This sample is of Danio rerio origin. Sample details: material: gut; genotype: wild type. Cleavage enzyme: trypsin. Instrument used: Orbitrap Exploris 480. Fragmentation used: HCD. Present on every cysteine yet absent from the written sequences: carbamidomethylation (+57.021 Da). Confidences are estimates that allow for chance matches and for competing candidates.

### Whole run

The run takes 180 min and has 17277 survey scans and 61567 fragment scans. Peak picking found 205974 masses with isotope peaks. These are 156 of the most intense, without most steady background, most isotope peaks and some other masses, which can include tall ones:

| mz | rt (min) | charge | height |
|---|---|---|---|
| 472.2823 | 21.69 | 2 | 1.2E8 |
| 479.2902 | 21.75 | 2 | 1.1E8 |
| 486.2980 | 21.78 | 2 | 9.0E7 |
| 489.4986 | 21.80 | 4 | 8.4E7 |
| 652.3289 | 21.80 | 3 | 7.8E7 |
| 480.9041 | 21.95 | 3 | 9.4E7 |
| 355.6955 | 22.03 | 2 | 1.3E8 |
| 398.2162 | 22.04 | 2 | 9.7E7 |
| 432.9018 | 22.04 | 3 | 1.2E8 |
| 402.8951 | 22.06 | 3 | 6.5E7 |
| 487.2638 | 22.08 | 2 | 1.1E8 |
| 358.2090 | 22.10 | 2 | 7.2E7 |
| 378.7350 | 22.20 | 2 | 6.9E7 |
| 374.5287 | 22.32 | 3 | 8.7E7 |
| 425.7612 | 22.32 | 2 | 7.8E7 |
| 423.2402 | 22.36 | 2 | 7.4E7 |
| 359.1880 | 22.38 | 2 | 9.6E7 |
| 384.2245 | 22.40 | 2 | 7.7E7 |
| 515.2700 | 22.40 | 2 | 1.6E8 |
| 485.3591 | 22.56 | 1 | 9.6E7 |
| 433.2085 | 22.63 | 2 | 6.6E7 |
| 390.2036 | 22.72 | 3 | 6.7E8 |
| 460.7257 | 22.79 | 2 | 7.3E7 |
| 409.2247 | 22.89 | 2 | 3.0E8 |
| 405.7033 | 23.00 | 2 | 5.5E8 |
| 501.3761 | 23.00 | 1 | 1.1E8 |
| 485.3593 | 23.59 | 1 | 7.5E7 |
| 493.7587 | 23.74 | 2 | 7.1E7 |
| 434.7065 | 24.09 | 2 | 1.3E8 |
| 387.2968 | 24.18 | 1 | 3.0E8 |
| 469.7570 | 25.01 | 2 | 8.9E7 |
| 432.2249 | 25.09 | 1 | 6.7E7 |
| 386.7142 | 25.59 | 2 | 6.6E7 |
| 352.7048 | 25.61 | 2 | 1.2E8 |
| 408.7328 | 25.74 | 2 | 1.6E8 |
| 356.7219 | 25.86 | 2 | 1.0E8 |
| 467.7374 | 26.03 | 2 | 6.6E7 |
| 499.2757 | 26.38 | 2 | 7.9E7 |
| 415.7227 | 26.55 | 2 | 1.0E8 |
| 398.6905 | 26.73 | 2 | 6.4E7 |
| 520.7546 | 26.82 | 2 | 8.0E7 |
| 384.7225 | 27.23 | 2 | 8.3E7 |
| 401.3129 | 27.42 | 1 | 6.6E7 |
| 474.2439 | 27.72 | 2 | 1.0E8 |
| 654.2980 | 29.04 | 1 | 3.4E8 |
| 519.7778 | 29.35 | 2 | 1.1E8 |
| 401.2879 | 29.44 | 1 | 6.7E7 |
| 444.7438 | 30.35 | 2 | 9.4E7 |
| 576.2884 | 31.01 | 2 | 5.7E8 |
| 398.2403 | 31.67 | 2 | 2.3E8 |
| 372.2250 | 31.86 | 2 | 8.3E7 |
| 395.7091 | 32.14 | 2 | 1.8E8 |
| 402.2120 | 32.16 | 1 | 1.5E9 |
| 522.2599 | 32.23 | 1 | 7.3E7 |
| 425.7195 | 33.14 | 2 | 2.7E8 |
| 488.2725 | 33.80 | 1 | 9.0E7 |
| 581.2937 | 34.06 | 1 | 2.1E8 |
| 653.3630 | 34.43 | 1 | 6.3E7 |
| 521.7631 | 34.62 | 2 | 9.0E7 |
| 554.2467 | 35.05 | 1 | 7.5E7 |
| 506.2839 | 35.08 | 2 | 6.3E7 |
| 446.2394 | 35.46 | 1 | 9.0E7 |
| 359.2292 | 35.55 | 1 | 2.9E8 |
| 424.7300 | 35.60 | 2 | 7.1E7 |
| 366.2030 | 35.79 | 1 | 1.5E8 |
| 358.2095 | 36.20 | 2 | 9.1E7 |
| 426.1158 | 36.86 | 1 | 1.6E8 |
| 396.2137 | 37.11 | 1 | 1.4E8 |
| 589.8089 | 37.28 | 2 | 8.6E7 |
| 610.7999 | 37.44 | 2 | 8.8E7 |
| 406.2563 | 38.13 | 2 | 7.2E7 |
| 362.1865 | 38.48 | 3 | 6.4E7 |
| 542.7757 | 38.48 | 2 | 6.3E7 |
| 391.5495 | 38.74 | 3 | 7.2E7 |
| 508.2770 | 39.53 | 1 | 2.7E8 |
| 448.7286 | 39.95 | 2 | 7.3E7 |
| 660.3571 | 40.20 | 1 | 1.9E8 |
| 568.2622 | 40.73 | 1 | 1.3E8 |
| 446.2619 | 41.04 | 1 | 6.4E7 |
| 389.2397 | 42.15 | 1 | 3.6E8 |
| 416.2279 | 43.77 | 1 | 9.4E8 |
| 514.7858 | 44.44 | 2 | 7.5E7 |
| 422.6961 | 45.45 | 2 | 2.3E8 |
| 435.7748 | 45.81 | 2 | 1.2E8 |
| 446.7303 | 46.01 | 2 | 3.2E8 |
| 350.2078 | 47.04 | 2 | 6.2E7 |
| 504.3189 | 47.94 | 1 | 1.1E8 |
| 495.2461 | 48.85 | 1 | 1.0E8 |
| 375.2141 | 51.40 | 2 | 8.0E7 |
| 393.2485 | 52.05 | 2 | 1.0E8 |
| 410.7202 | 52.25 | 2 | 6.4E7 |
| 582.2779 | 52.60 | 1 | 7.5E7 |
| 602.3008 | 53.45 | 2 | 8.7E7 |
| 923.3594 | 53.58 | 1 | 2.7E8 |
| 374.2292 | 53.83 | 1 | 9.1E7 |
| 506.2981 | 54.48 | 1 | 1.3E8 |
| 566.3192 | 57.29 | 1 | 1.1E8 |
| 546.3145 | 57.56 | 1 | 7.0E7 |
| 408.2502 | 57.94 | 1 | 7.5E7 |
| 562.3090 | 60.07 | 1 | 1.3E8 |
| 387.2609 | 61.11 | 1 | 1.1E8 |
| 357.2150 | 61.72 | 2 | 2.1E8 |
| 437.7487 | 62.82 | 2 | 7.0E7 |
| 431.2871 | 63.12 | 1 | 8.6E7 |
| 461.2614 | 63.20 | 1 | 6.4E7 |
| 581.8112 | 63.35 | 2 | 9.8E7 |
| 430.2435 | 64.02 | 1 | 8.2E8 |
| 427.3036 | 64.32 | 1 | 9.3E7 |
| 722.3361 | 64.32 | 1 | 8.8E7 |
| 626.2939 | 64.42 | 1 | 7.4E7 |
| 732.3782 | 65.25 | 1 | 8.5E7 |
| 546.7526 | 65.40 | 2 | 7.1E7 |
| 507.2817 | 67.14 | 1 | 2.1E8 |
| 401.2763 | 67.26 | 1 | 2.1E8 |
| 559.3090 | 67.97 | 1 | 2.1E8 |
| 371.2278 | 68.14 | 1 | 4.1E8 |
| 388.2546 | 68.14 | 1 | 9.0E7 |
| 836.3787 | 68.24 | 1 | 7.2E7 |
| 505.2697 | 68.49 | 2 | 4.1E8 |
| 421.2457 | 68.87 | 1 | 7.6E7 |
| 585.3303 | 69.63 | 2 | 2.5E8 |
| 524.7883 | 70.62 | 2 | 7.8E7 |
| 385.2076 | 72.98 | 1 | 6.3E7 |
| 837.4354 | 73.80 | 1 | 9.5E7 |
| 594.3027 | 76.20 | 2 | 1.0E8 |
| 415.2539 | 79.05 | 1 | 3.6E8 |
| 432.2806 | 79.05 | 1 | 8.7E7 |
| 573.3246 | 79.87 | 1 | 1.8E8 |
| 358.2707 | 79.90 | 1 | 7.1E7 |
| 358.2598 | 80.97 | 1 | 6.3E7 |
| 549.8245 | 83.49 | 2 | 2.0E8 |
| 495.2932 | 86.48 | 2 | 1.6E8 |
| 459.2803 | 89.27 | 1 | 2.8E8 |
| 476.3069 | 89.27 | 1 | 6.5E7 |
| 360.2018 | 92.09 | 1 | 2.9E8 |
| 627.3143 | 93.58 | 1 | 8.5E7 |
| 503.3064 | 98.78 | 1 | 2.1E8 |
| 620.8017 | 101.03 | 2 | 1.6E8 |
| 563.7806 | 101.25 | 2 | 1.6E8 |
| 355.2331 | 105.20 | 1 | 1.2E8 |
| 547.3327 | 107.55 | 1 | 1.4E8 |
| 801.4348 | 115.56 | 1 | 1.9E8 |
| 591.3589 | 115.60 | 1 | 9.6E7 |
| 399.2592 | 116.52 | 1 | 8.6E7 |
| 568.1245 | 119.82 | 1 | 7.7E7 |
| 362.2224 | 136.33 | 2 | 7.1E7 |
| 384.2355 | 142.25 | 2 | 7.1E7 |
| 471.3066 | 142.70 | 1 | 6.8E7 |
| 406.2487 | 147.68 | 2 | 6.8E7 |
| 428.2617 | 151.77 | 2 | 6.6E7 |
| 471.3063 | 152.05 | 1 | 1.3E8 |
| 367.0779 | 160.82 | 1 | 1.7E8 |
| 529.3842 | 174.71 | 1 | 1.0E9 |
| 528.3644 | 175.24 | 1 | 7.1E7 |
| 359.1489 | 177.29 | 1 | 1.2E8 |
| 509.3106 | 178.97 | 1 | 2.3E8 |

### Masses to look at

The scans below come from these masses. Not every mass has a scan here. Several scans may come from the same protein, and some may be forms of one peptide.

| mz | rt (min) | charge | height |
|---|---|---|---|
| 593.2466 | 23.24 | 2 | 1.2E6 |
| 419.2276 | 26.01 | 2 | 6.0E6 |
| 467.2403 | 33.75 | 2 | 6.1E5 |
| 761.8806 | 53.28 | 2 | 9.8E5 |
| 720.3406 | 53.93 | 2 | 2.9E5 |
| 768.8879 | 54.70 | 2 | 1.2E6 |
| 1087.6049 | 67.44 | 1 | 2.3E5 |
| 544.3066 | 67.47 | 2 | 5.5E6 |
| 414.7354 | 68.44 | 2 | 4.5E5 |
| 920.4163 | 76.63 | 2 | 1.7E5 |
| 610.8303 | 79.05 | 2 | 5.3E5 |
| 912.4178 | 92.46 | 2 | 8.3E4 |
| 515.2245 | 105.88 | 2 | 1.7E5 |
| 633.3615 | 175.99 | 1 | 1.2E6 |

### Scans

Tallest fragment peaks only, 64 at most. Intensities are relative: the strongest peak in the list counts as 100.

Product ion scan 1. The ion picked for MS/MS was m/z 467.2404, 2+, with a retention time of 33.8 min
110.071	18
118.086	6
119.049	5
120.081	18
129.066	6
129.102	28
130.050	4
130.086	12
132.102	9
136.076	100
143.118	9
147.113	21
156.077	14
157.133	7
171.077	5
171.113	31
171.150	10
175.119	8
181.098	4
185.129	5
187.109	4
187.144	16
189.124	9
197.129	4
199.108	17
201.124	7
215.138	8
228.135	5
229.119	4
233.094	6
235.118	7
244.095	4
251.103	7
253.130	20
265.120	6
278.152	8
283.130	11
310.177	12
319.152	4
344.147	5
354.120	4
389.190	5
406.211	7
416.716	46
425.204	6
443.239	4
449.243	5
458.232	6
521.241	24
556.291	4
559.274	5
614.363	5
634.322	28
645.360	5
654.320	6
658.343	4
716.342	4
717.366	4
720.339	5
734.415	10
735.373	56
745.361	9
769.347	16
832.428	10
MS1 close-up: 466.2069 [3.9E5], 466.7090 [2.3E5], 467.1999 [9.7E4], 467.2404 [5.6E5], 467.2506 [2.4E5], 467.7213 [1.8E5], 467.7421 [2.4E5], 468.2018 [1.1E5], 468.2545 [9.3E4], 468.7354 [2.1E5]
Ions assigned: 147.113 (y1); 278.152 (y2); 406.211 (y3); 521.241 (y4); 634.322 (y5); 735.373 (y6); 832.428 (y7); 416.716 (y7^2); 199.108 (b2); 129.102 (y1-18); 130.086 (y1-17); 389.190 (y3-17); 717.366 (y6-18); 181.098 (b2-18); 171.113 (a2); 458.232 (p-18^2)
Likeliest peptide: TPTIDQMK
Confidence in the match: secure
Other possibilities: none found

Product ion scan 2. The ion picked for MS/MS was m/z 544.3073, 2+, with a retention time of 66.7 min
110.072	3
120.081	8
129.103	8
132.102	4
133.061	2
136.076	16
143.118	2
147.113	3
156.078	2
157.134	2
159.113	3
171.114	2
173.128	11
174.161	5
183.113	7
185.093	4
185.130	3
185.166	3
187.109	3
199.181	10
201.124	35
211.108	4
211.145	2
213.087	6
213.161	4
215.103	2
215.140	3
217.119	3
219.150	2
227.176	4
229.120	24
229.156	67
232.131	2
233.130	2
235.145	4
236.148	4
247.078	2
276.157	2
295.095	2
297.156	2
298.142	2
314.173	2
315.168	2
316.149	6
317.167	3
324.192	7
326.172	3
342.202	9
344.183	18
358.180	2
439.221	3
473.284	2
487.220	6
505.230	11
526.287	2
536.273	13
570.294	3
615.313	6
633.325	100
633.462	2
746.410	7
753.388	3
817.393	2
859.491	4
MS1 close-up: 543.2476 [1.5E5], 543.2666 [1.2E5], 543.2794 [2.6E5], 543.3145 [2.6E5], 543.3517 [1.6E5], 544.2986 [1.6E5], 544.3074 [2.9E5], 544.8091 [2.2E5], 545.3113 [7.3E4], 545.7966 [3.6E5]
Ions assigned: 147.113 (y1); 276.157 (y2); 439.221 (y3); 536.273 (y4); 633.325 (y5); 317.167 (y5^2); 746.410 (y6); 859.491 (y7); 229.120 (b2); 342.202 (b3); 129.103 (y1-18); 615.313 (y5-18); 211.108 (b2-18); 324.192 (b3-18); 201.124 (a2); 185.166 (internal-VL-28); 199.181 (internal-LI-28); 211.145 (internal-IP); 213.161 (internal-VL); 227.176 (internal-LI); 358.180 (internal-PPY); 487.220 (internal-PPYE); 136.076 (Y immonium)
Likeliest peptide: EVLIPPYEK
Confidence in the match: secure
Other possibilities: none found

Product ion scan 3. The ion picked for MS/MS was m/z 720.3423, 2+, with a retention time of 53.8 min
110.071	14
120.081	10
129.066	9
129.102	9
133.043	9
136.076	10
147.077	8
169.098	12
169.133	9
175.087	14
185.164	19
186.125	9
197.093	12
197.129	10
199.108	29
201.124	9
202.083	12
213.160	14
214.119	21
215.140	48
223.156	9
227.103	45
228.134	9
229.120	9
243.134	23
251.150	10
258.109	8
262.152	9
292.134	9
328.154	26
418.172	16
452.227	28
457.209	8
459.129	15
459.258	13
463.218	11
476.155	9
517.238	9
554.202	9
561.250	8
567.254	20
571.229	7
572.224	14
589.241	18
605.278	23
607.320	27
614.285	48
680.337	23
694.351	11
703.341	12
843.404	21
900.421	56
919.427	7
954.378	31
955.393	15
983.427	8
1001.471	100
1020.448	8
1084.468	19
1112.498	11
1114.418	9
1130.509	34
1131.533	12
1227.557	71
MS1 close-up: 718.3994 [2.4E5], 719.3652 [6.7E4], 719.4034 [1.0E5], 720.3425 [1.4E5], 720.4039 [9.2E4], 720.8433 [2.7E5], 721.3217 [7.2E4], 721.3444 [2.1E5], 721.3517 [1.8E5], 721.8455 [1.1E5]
Ions assigned: 607.320 (y5); 694.351 (y6); 983.427 (y8); 1084.468 (y9); 243.134 (b2); 129.102 (y1-18); 919.427 (y8-64); 215.140 (a2); 133.043 (C(cam) immonium)
Likeliest peptide: EIITCESAELM[+15.9949]K
Confidence in the match: favoured
Other possibilities: none found

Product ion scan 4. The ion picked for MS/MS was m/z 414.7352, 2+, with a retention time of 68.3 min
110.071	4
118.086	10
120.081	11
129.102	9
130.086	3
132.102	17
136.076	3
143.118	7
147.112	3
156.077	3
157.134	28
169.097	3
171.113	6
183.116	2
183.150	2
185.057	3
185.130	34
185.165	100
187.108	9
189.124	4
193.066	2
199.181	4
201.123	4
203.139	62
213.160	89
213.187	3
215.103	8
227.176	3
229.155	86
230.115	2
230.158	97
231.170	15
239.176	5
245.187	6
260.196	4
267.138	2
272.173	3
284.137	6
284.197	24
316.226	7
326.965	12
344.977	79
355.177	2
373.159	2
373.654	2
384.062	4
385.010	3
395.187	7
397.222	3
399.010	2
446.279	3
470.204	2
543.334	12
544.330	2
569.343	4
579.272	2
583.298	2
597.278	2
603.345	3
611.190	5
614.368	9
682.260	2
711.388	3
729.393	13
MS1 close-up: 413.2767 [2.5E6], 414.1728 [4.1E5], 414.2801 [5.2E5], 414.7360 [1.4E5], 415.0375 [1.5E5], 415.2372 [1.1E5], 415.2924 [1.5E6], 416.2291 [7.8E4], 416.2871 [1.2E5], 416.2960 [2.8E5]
Ions assigned: 147.112 (y1); 260.196 (y2); 446.279 (y3); 543.334 (y4); 272.173 (y4^2); 614.368 (y5); 729.393 (y6); 215.103 (b2); 129.102 (y1-18); 130.086 (y1-17); 711.388 (y6-18); 187.108 (a2)
Likeliest peptide: VDAPWLK
Confidence in the match: uncertain
Other possibilities: VDAPWIK (outside chance)

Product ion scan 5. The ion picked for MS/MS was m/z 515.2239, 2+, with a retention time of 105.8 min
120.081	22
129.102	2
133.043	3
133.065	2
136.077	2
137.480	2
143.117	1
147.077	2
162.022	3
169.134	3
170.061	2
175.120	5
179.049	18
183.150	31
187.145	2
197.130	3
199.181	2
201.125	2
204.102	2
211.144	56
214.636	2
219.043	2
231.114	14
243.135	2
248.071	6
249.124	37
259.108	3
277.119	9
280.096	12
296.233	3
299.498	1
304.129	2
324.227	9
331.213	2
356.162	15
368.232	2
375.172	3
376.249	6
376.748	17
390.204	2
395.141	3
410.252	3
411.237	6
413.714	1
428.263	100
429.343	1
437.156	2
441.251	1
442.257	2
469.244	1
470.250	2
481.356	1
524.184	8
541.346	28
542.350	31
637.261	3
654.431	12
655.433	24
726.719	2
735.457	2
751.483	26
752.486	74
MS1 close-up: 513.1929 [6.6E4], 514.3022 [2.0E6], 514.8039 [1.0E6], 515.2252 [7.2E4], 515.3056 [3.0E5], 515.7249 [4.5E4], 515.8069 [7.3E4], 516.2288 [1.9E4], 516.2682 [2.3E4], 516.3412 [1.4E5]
Ions assigned: 179.049 (y1); 280.096 (y2); 248.071 (b2); 395.141 (b3); 524.184 (b4); 637.261 (b5); 375.172 (y3-18); 120.081 (F immonium); 133.043 (C(cam) immonium)
Likeliest peptide: SCFEIITC
Confidence in the match: uncertain
Other possibilities: SCFEILTC (uncertain)

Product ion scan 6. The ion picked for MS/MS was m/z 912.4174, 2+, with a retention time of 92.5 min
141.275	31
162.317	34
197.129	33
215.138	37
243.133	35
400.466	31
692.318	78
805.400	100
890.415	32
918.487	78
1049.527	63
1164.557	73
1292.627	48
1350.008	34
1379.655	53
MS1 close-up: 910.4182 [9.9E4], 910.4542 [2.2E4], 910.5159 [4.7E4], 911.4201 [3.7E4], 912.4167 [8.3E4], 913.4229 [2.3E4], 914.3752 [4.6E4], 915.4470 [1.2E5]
Ions assigned: 692.318 (y6); 805.400 (y7); 918.487 (y8); 1049.527 (y9); 1164.557 (y10); 1292.627 (y12); 1379.655 (y13); 243.133 (b2); 215.138 (a2)
Likeliest peptide: ELSDSGADMIINCSGVR
Confidence in the match: secure
Other possibilities: none found

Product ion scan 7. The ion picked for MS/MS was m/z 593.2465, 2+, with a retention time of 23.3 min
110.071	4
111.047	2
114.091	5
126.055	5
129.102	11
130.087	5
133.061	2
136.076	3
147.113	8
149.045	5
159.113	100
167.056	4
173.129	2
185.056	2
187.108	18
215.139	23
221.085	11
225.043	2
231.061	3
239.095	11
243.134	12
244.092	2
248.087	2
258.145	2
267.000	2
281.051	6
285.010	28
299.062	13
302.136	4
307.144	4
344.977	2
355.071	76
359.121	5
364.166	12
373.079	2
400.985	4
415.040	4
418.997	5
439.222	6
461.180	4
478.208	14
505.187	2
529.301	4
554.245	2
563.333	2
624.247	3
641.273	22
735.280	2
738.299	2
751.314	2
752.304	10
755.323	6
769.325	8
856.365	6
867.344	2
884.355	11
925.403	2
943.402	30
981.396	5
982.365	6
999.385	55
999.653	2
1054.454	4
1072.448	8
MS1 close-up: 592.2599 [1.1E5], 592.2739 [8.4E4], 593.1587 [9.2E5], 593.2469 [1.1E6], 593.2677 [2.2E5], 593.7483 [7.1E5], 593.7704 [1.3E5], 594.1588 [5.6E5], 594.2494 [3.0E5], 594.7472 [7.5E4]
Ions assigned: 147.113 (y1); 307.144 (y2); 364.166 (y3); 478.208 (y4); 641.273 (y5); 769.325 (y6); 884.355 (y7); 999.385 (y8); 187.108 (b2); 302.136 (b3); 129.102 (y1-18); 130.087 (y1-17); 461.180 (y4-17); 624.247 (y5-17); 752.304 (y6-17); 982.365 (y8-17); 159.113 (a2); 231.061 (internal-DD); 244.092 (internal-DQ); 359.121 (internal-DDQ); 136.076 (Y immonium)
Likeliest peptide: SVDDQYNGCK
Confidence in the match: secure
Other possibilities: none found

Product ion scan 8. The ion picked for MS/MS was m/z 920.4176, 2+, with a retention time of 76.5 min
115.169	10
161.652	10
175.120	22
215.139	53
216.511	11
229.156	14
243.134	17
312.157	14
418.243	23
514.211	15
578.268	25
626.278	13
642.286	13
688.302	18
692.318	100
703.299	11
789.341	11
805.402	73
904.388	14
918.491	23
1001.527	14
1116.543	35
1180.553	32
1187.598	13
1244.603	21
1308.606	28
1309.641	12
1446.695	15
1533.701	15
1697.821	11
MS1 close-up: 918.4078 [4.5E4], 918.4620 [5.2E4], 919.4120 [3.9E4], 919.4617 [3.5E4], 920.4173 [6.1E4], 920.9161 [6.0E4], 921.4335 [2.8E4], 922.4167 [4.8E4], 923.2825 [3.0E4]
Relative to scan 6, this peptide measures about 16.00 Da heavier. Shared peaks include that scan's b2, y6, y7 and y8. Shifted by that mass: scan 6's y10 to 1180.553, y12 to 1308.606.
Ions assigned: 175.120 (y1); 418.243 (y4); 578.268 (y5); 692.318 (y6); 805.402 (y7); 918.491 (y8); 1180.553 (y10); 1308.606 (y12); 243.134 (b2); 1001.527 (y9-64); 1244.603 (y12-64); 1533.701 (y15-64); 312.157 (b3-18); 514.211 (b5-18); 215.139 (a2)
Likeliest peptide: ELSDSGADM[+15.9949]IINCSGVR
Confidence in the match: secure
Other possibilities: none found

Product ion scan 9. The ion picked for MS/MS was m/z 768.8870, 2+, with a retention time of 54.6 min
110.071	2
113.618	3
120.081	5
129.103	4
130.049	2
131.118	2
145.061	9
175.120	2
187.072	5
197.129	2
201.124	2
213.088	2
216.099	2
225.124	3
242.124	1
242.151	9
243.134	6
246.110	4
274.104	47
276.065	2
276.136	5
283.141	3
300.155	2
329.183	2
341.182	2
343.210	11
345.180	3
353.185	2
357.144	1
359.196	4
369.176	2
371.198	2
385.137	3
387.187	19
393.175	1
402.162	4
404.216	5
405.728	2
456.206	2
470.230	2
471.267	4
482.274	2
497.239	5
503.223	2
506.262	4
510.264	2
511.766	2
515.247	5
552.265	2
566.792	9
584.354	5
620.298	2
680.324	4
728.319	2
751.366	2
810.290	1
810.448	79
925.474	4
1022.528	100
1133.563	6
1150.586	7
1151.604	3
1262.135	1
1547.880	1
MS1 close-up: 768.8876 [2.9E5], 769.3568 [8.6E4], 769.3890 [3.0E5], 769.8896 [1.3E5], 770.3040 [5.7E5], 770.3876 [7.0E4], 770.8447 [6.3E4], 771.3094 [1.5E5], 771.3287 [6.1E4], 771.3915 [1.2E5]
Ions assigned: 175.120 (y1); 343.210 (y3); 471.267 (y4); 584.354 (y5); 810.448 (y7); 405.728 (y7^2); 925.474 (y8); 1022.528 (y9); 511.766 (y9^2); 1150.586 (y10); 145.061 (b2); 274.104 (b3); 387.187 (b4); 515.247 (b5); 1133.563 (y10-17); 566.792 (y10-18^2); 369.176 (b4-18); 497.239 (b5-18); 246.110 (a3); 359.196 (a4); 187.072 (internal-GE); 213.088 (internal-PD); 225.124 (internal-EL-18); 242.151 (internal-LQ); 243.134 (internal-EL); 300.155 (internal-GEL); 552.265 (internal-PDPEL); 680.324 (internal-PDPELQ)
Likeliest peptide: SGELQPDPELQPAR
Confidence in the match: secure
Other possibilities: none found

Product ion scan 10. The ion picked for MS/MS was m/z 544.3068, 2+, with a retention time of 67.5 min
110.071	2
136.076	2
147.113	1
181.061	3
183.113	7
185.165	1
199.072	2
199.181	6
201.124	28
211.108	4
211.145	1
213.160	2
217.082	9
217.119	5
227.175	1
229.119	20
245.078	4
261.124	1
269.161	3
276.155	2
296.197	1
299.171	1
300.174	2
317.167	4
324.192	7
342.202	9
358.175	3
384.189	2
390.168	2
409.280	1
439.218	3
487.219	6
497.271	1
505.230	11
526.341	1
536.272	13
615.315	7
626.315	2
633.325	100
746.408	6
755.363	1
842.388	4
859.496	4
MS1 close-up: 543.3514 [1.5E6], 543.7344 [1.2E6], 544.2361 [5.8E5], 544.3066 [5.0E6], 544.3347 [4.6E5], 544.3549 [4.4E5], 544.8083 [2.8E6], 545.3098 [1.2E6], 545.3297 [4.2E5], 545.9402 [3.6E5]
The same precursor as scan 2. Recurring here: scan 2's y1, y2, y3, y4, y5, y5^2, y6 and y7.
Ions assigned: 147.113 (y1); 276.155 (y2); 439.218 (y3); 536.272 (y4); 633.325 (y5); 317.167 (y5^2); 746.408 (y6); 859.496 (y7); 229.119 (b2); 342.202 (b3); 615.315 (y5-18); 211.108 (b2-18); 324.192 (b3-18); 201.124 (a2); 185.165 (internal-VL-28); 199.181 (internal-LI-28); 211.145 (internal-IP); 213.160 (internal-VL); 227.175 (internal-LI); 261.124 (internal-PY); 358.175 (internal-PPY); 390.168 (internal-PYE); 487.219 (internal-PPYE); 136.076 (Y immonium)
Likeliest peptide: EVLIPPYEK
Confidence in the match: secure
Other possibilities: none found

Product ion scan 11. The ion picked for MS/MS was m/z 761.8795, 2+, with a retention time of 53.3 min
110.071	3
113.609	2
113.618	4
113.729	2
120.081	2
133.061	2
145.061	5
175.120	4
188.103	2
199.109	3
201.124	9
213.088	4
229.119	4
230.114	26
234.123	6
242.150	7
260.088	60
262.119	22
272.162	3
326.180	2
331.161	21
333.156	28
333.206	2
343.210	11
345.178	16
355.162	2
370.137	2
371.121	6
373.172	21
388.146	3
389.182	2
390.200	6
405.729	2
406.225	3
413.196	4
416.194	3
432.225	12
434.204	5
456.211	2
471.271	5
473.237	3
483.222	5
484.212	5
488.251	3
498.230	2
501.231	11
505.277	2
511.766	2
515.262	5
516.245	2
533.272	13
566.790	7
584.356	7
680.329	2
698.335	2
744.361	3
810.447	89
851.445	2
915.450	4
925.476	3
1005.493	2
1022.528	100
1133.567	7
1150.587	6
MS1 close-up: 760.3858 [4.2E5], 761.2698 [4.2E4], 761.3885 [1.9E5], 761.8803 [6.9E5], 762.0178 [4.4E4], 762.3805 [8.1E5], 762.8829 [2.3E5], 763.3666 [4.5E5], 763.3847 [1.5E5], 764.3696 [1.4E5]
Ions assigned: 175.120 (y1); 343.210 (y3); 471.271 (y4); 584.356 (y5); 810.447 (y7); 405.729 (y7^2); 925.476 (y8); 1022.528 (y9); 511.766 (y9^2); 1150.587 (y10); 145.061 (b2); 260.088 (b3); 373.172 (b4); 501.231 (b5); 326.180 (y3-17); 1005.493 (y9-17); 1133.567 (y10-17); 566.790 (y10-18^2); 355.162 (b4-18); 483.222 (b5-18); 345.178 (a4); 473.237 (a5); 201.124 (internal-DL-28); 213.088 (internal-PD); 229.119 (internal-DL); 242.150 (internal-LQ); 680.329 (internal-PDPELQ)
Likeliest peptide: SGDLQPDPELQPAR
Confidence in the match: secure
Other possibilities: none found

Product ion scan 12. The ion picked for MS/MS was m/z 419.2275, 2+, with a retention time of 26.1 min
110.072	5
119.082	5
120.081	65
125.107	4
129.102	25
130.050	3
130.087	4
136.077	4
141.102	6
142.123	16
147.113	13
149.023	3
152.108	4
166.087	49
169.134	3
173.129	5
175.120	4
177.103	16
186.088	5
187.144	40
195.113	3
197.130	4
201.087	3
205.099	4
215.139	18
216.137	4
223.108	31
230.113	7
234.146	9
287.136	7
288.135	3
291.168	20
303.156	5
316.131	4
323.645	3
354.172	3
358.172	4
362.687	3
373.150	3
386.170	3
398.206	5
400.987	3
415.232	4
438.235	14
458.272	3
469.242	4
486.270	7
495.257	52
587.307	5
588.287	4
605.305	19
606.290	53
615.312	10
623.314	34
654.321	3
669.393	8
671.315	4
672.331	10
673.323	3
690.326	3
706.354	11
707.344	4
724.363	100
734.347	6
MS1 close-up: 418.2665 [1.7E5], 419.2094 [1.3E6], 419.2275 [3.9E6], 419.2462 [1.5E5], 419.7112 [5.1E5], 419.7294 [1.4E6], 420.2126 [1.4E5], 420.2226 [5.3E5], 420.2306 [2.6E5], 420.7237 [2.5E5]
Ions assigned: 147.113 (y1); 234.146 (y2); 291.168 (y3); 438.235 (y4); 495.257 (y5); 623.314 (y6); 724.363 (y7); 362.687 (y7^2); 215.139 (b2); 129.102 (y1-18); 130.087 (y1-17); 216.137 (y2-18); 605.305 (y6-18); 606.290 (y6-17); 303.156 (y6-18^2); 706.354 (y7-18); 707.344 (y7-17); 354.172 (y7-17^2); 197.130 (b2-18); 673.323 (b7-18); 187.144 (a2); 177.103 (internal-GF-28); 186.088 (internal-QG); 205.099 (internal-GF); 230.113 (internal-TQ); 287.136 (internal-TQG); 120.081 (F immonium)
Likeliest peptide: ITQGFGSK
Confidence in the match: secure
Other possibilities: none found

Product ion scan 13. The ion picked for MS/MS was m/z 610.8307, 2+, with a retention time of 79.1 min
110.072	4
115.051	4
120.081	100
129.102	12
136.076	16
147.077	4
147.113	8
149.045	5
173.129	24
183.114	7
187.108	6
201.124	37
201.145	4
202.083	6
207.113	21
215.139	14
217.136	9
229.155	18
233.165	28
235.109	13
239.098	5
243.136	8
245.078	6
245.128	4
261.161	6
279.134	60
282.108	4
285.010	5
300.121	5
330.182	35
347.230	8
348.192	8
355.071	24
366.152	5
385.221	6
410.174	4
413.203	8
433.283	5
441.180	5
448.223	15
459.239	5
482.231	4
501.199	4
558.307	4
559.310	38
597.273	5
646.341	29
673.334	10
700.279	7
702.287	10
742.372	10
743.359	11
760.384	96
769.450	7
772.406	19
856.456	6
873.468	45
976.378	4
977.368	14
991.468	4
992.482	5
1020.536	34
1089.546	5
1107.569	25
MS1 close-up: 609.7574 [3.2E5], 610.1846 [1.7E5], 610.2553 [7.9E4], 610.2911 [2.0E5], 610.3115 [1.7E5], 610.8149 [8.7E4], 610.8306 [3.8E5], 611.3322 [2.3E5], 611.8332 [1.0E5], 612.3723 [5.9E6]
Ions assigned: 147.113 (y1); 347.230 (y3); 559.310 (y5); 646.341 (y6); 760.384 (y7); 873.468 (y8); 1020.536 (y9); 1107.569 (y10); 201.124 (b2); 348.192 (b3); 129.102 (y1-18); 743.359 (y7-17); 183.114 (b2-18); 330.182 (b3-18); 742.372 (b7-17); 173.129 (a2); 202.083 (internal-NS); 207.113 (internal-SF-28); 233.165 (internal-FL-28); 235.109 (internal-SF); 261.161 (internal-FL); 282.108 (internal-SPD-18); 300.121 (internal-SPD); 413.203 (internal-PDSI); 120.081 (F immonium)
Likeliest peptide: LSFLNSPDSIK
Confidence in the match: uncertain
Other possibilities: LSFINSPDSIK (uncertain)

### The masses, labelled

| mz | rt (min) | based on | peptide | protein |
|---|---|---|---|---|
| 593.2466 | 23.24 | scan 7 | SVDDQYNGCK | NAD(P)(+)--arginine ADP-ribosyltransferase 2-like (A0AC58J194) |
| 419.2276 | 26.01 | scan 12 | ITQGFGSK | NAD(P)(+)--arginine ADP-ribosyltransferase 2-like (A0AC58J194) |
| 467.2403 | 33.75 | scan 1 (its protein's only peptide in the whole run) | TPTIDQMK | mapk1 (rests on one peptide) |
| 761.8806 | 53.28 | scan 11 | SGDLQPDPELQPAR | dao.1 |
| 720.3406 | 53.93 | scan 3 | EIITCESAELM[+15.9949]K (uncertain) | NAD(P)(+)--arginine ADP-ribosyltransferase 2-like (A0AC58J194), if the peptide is right |
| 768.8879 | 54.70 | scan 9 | SGELQPDPELQPAR | a variant or close relative of dao.1 |
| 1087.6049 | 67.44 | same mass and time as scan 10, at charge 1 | EVLIPPYEK | NAD(P)(+)--arginine ADP-ribosyltransferase 2-like (A0AC58J194) |
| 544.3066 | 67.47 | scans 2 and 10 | EVLIPPYEK | NAD(P)(+)--arginine ADP-ribosyltransferase 2-like (A0AC58J194) |
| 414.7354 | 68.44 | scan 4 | VDAPWLK (I or L uncertain) | dao.1 |
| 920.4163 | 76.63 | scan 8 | ELSDSGADM[+15.9949]IINCSGVR | dao.1 |
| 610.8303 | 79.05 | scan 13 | LSFLNSPDSIK (I or L uncertain) | dao.1 |
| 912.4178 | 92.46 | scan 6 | ELSDSGADMIINCSGVR | dao.1 |
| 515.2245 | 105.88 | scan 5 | SCFEIITC (only a guess) | NAD(P)(+)--arginine ADP-ribosyltransferase 2-like (A0AC58J194), if the peptide is right |
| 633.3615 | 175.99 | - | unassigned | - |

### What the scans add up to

- Scans 2, 7, 10 and 12: 3 peptides of NAD(P)(+)--arginine ADP-ribosyltransferase 2-like (LOC103909924, A0AC58J194). These scans cover residues 41-50, 183-190 and 214-222 of its 262 residues. Scans 3 and 5 may belong here too.
- Scans 4, 6, 8, 9, 11 and 13: 5 peptides of D-amino-acid oxidase (dao.1, A2BGT3) or of its close relatives.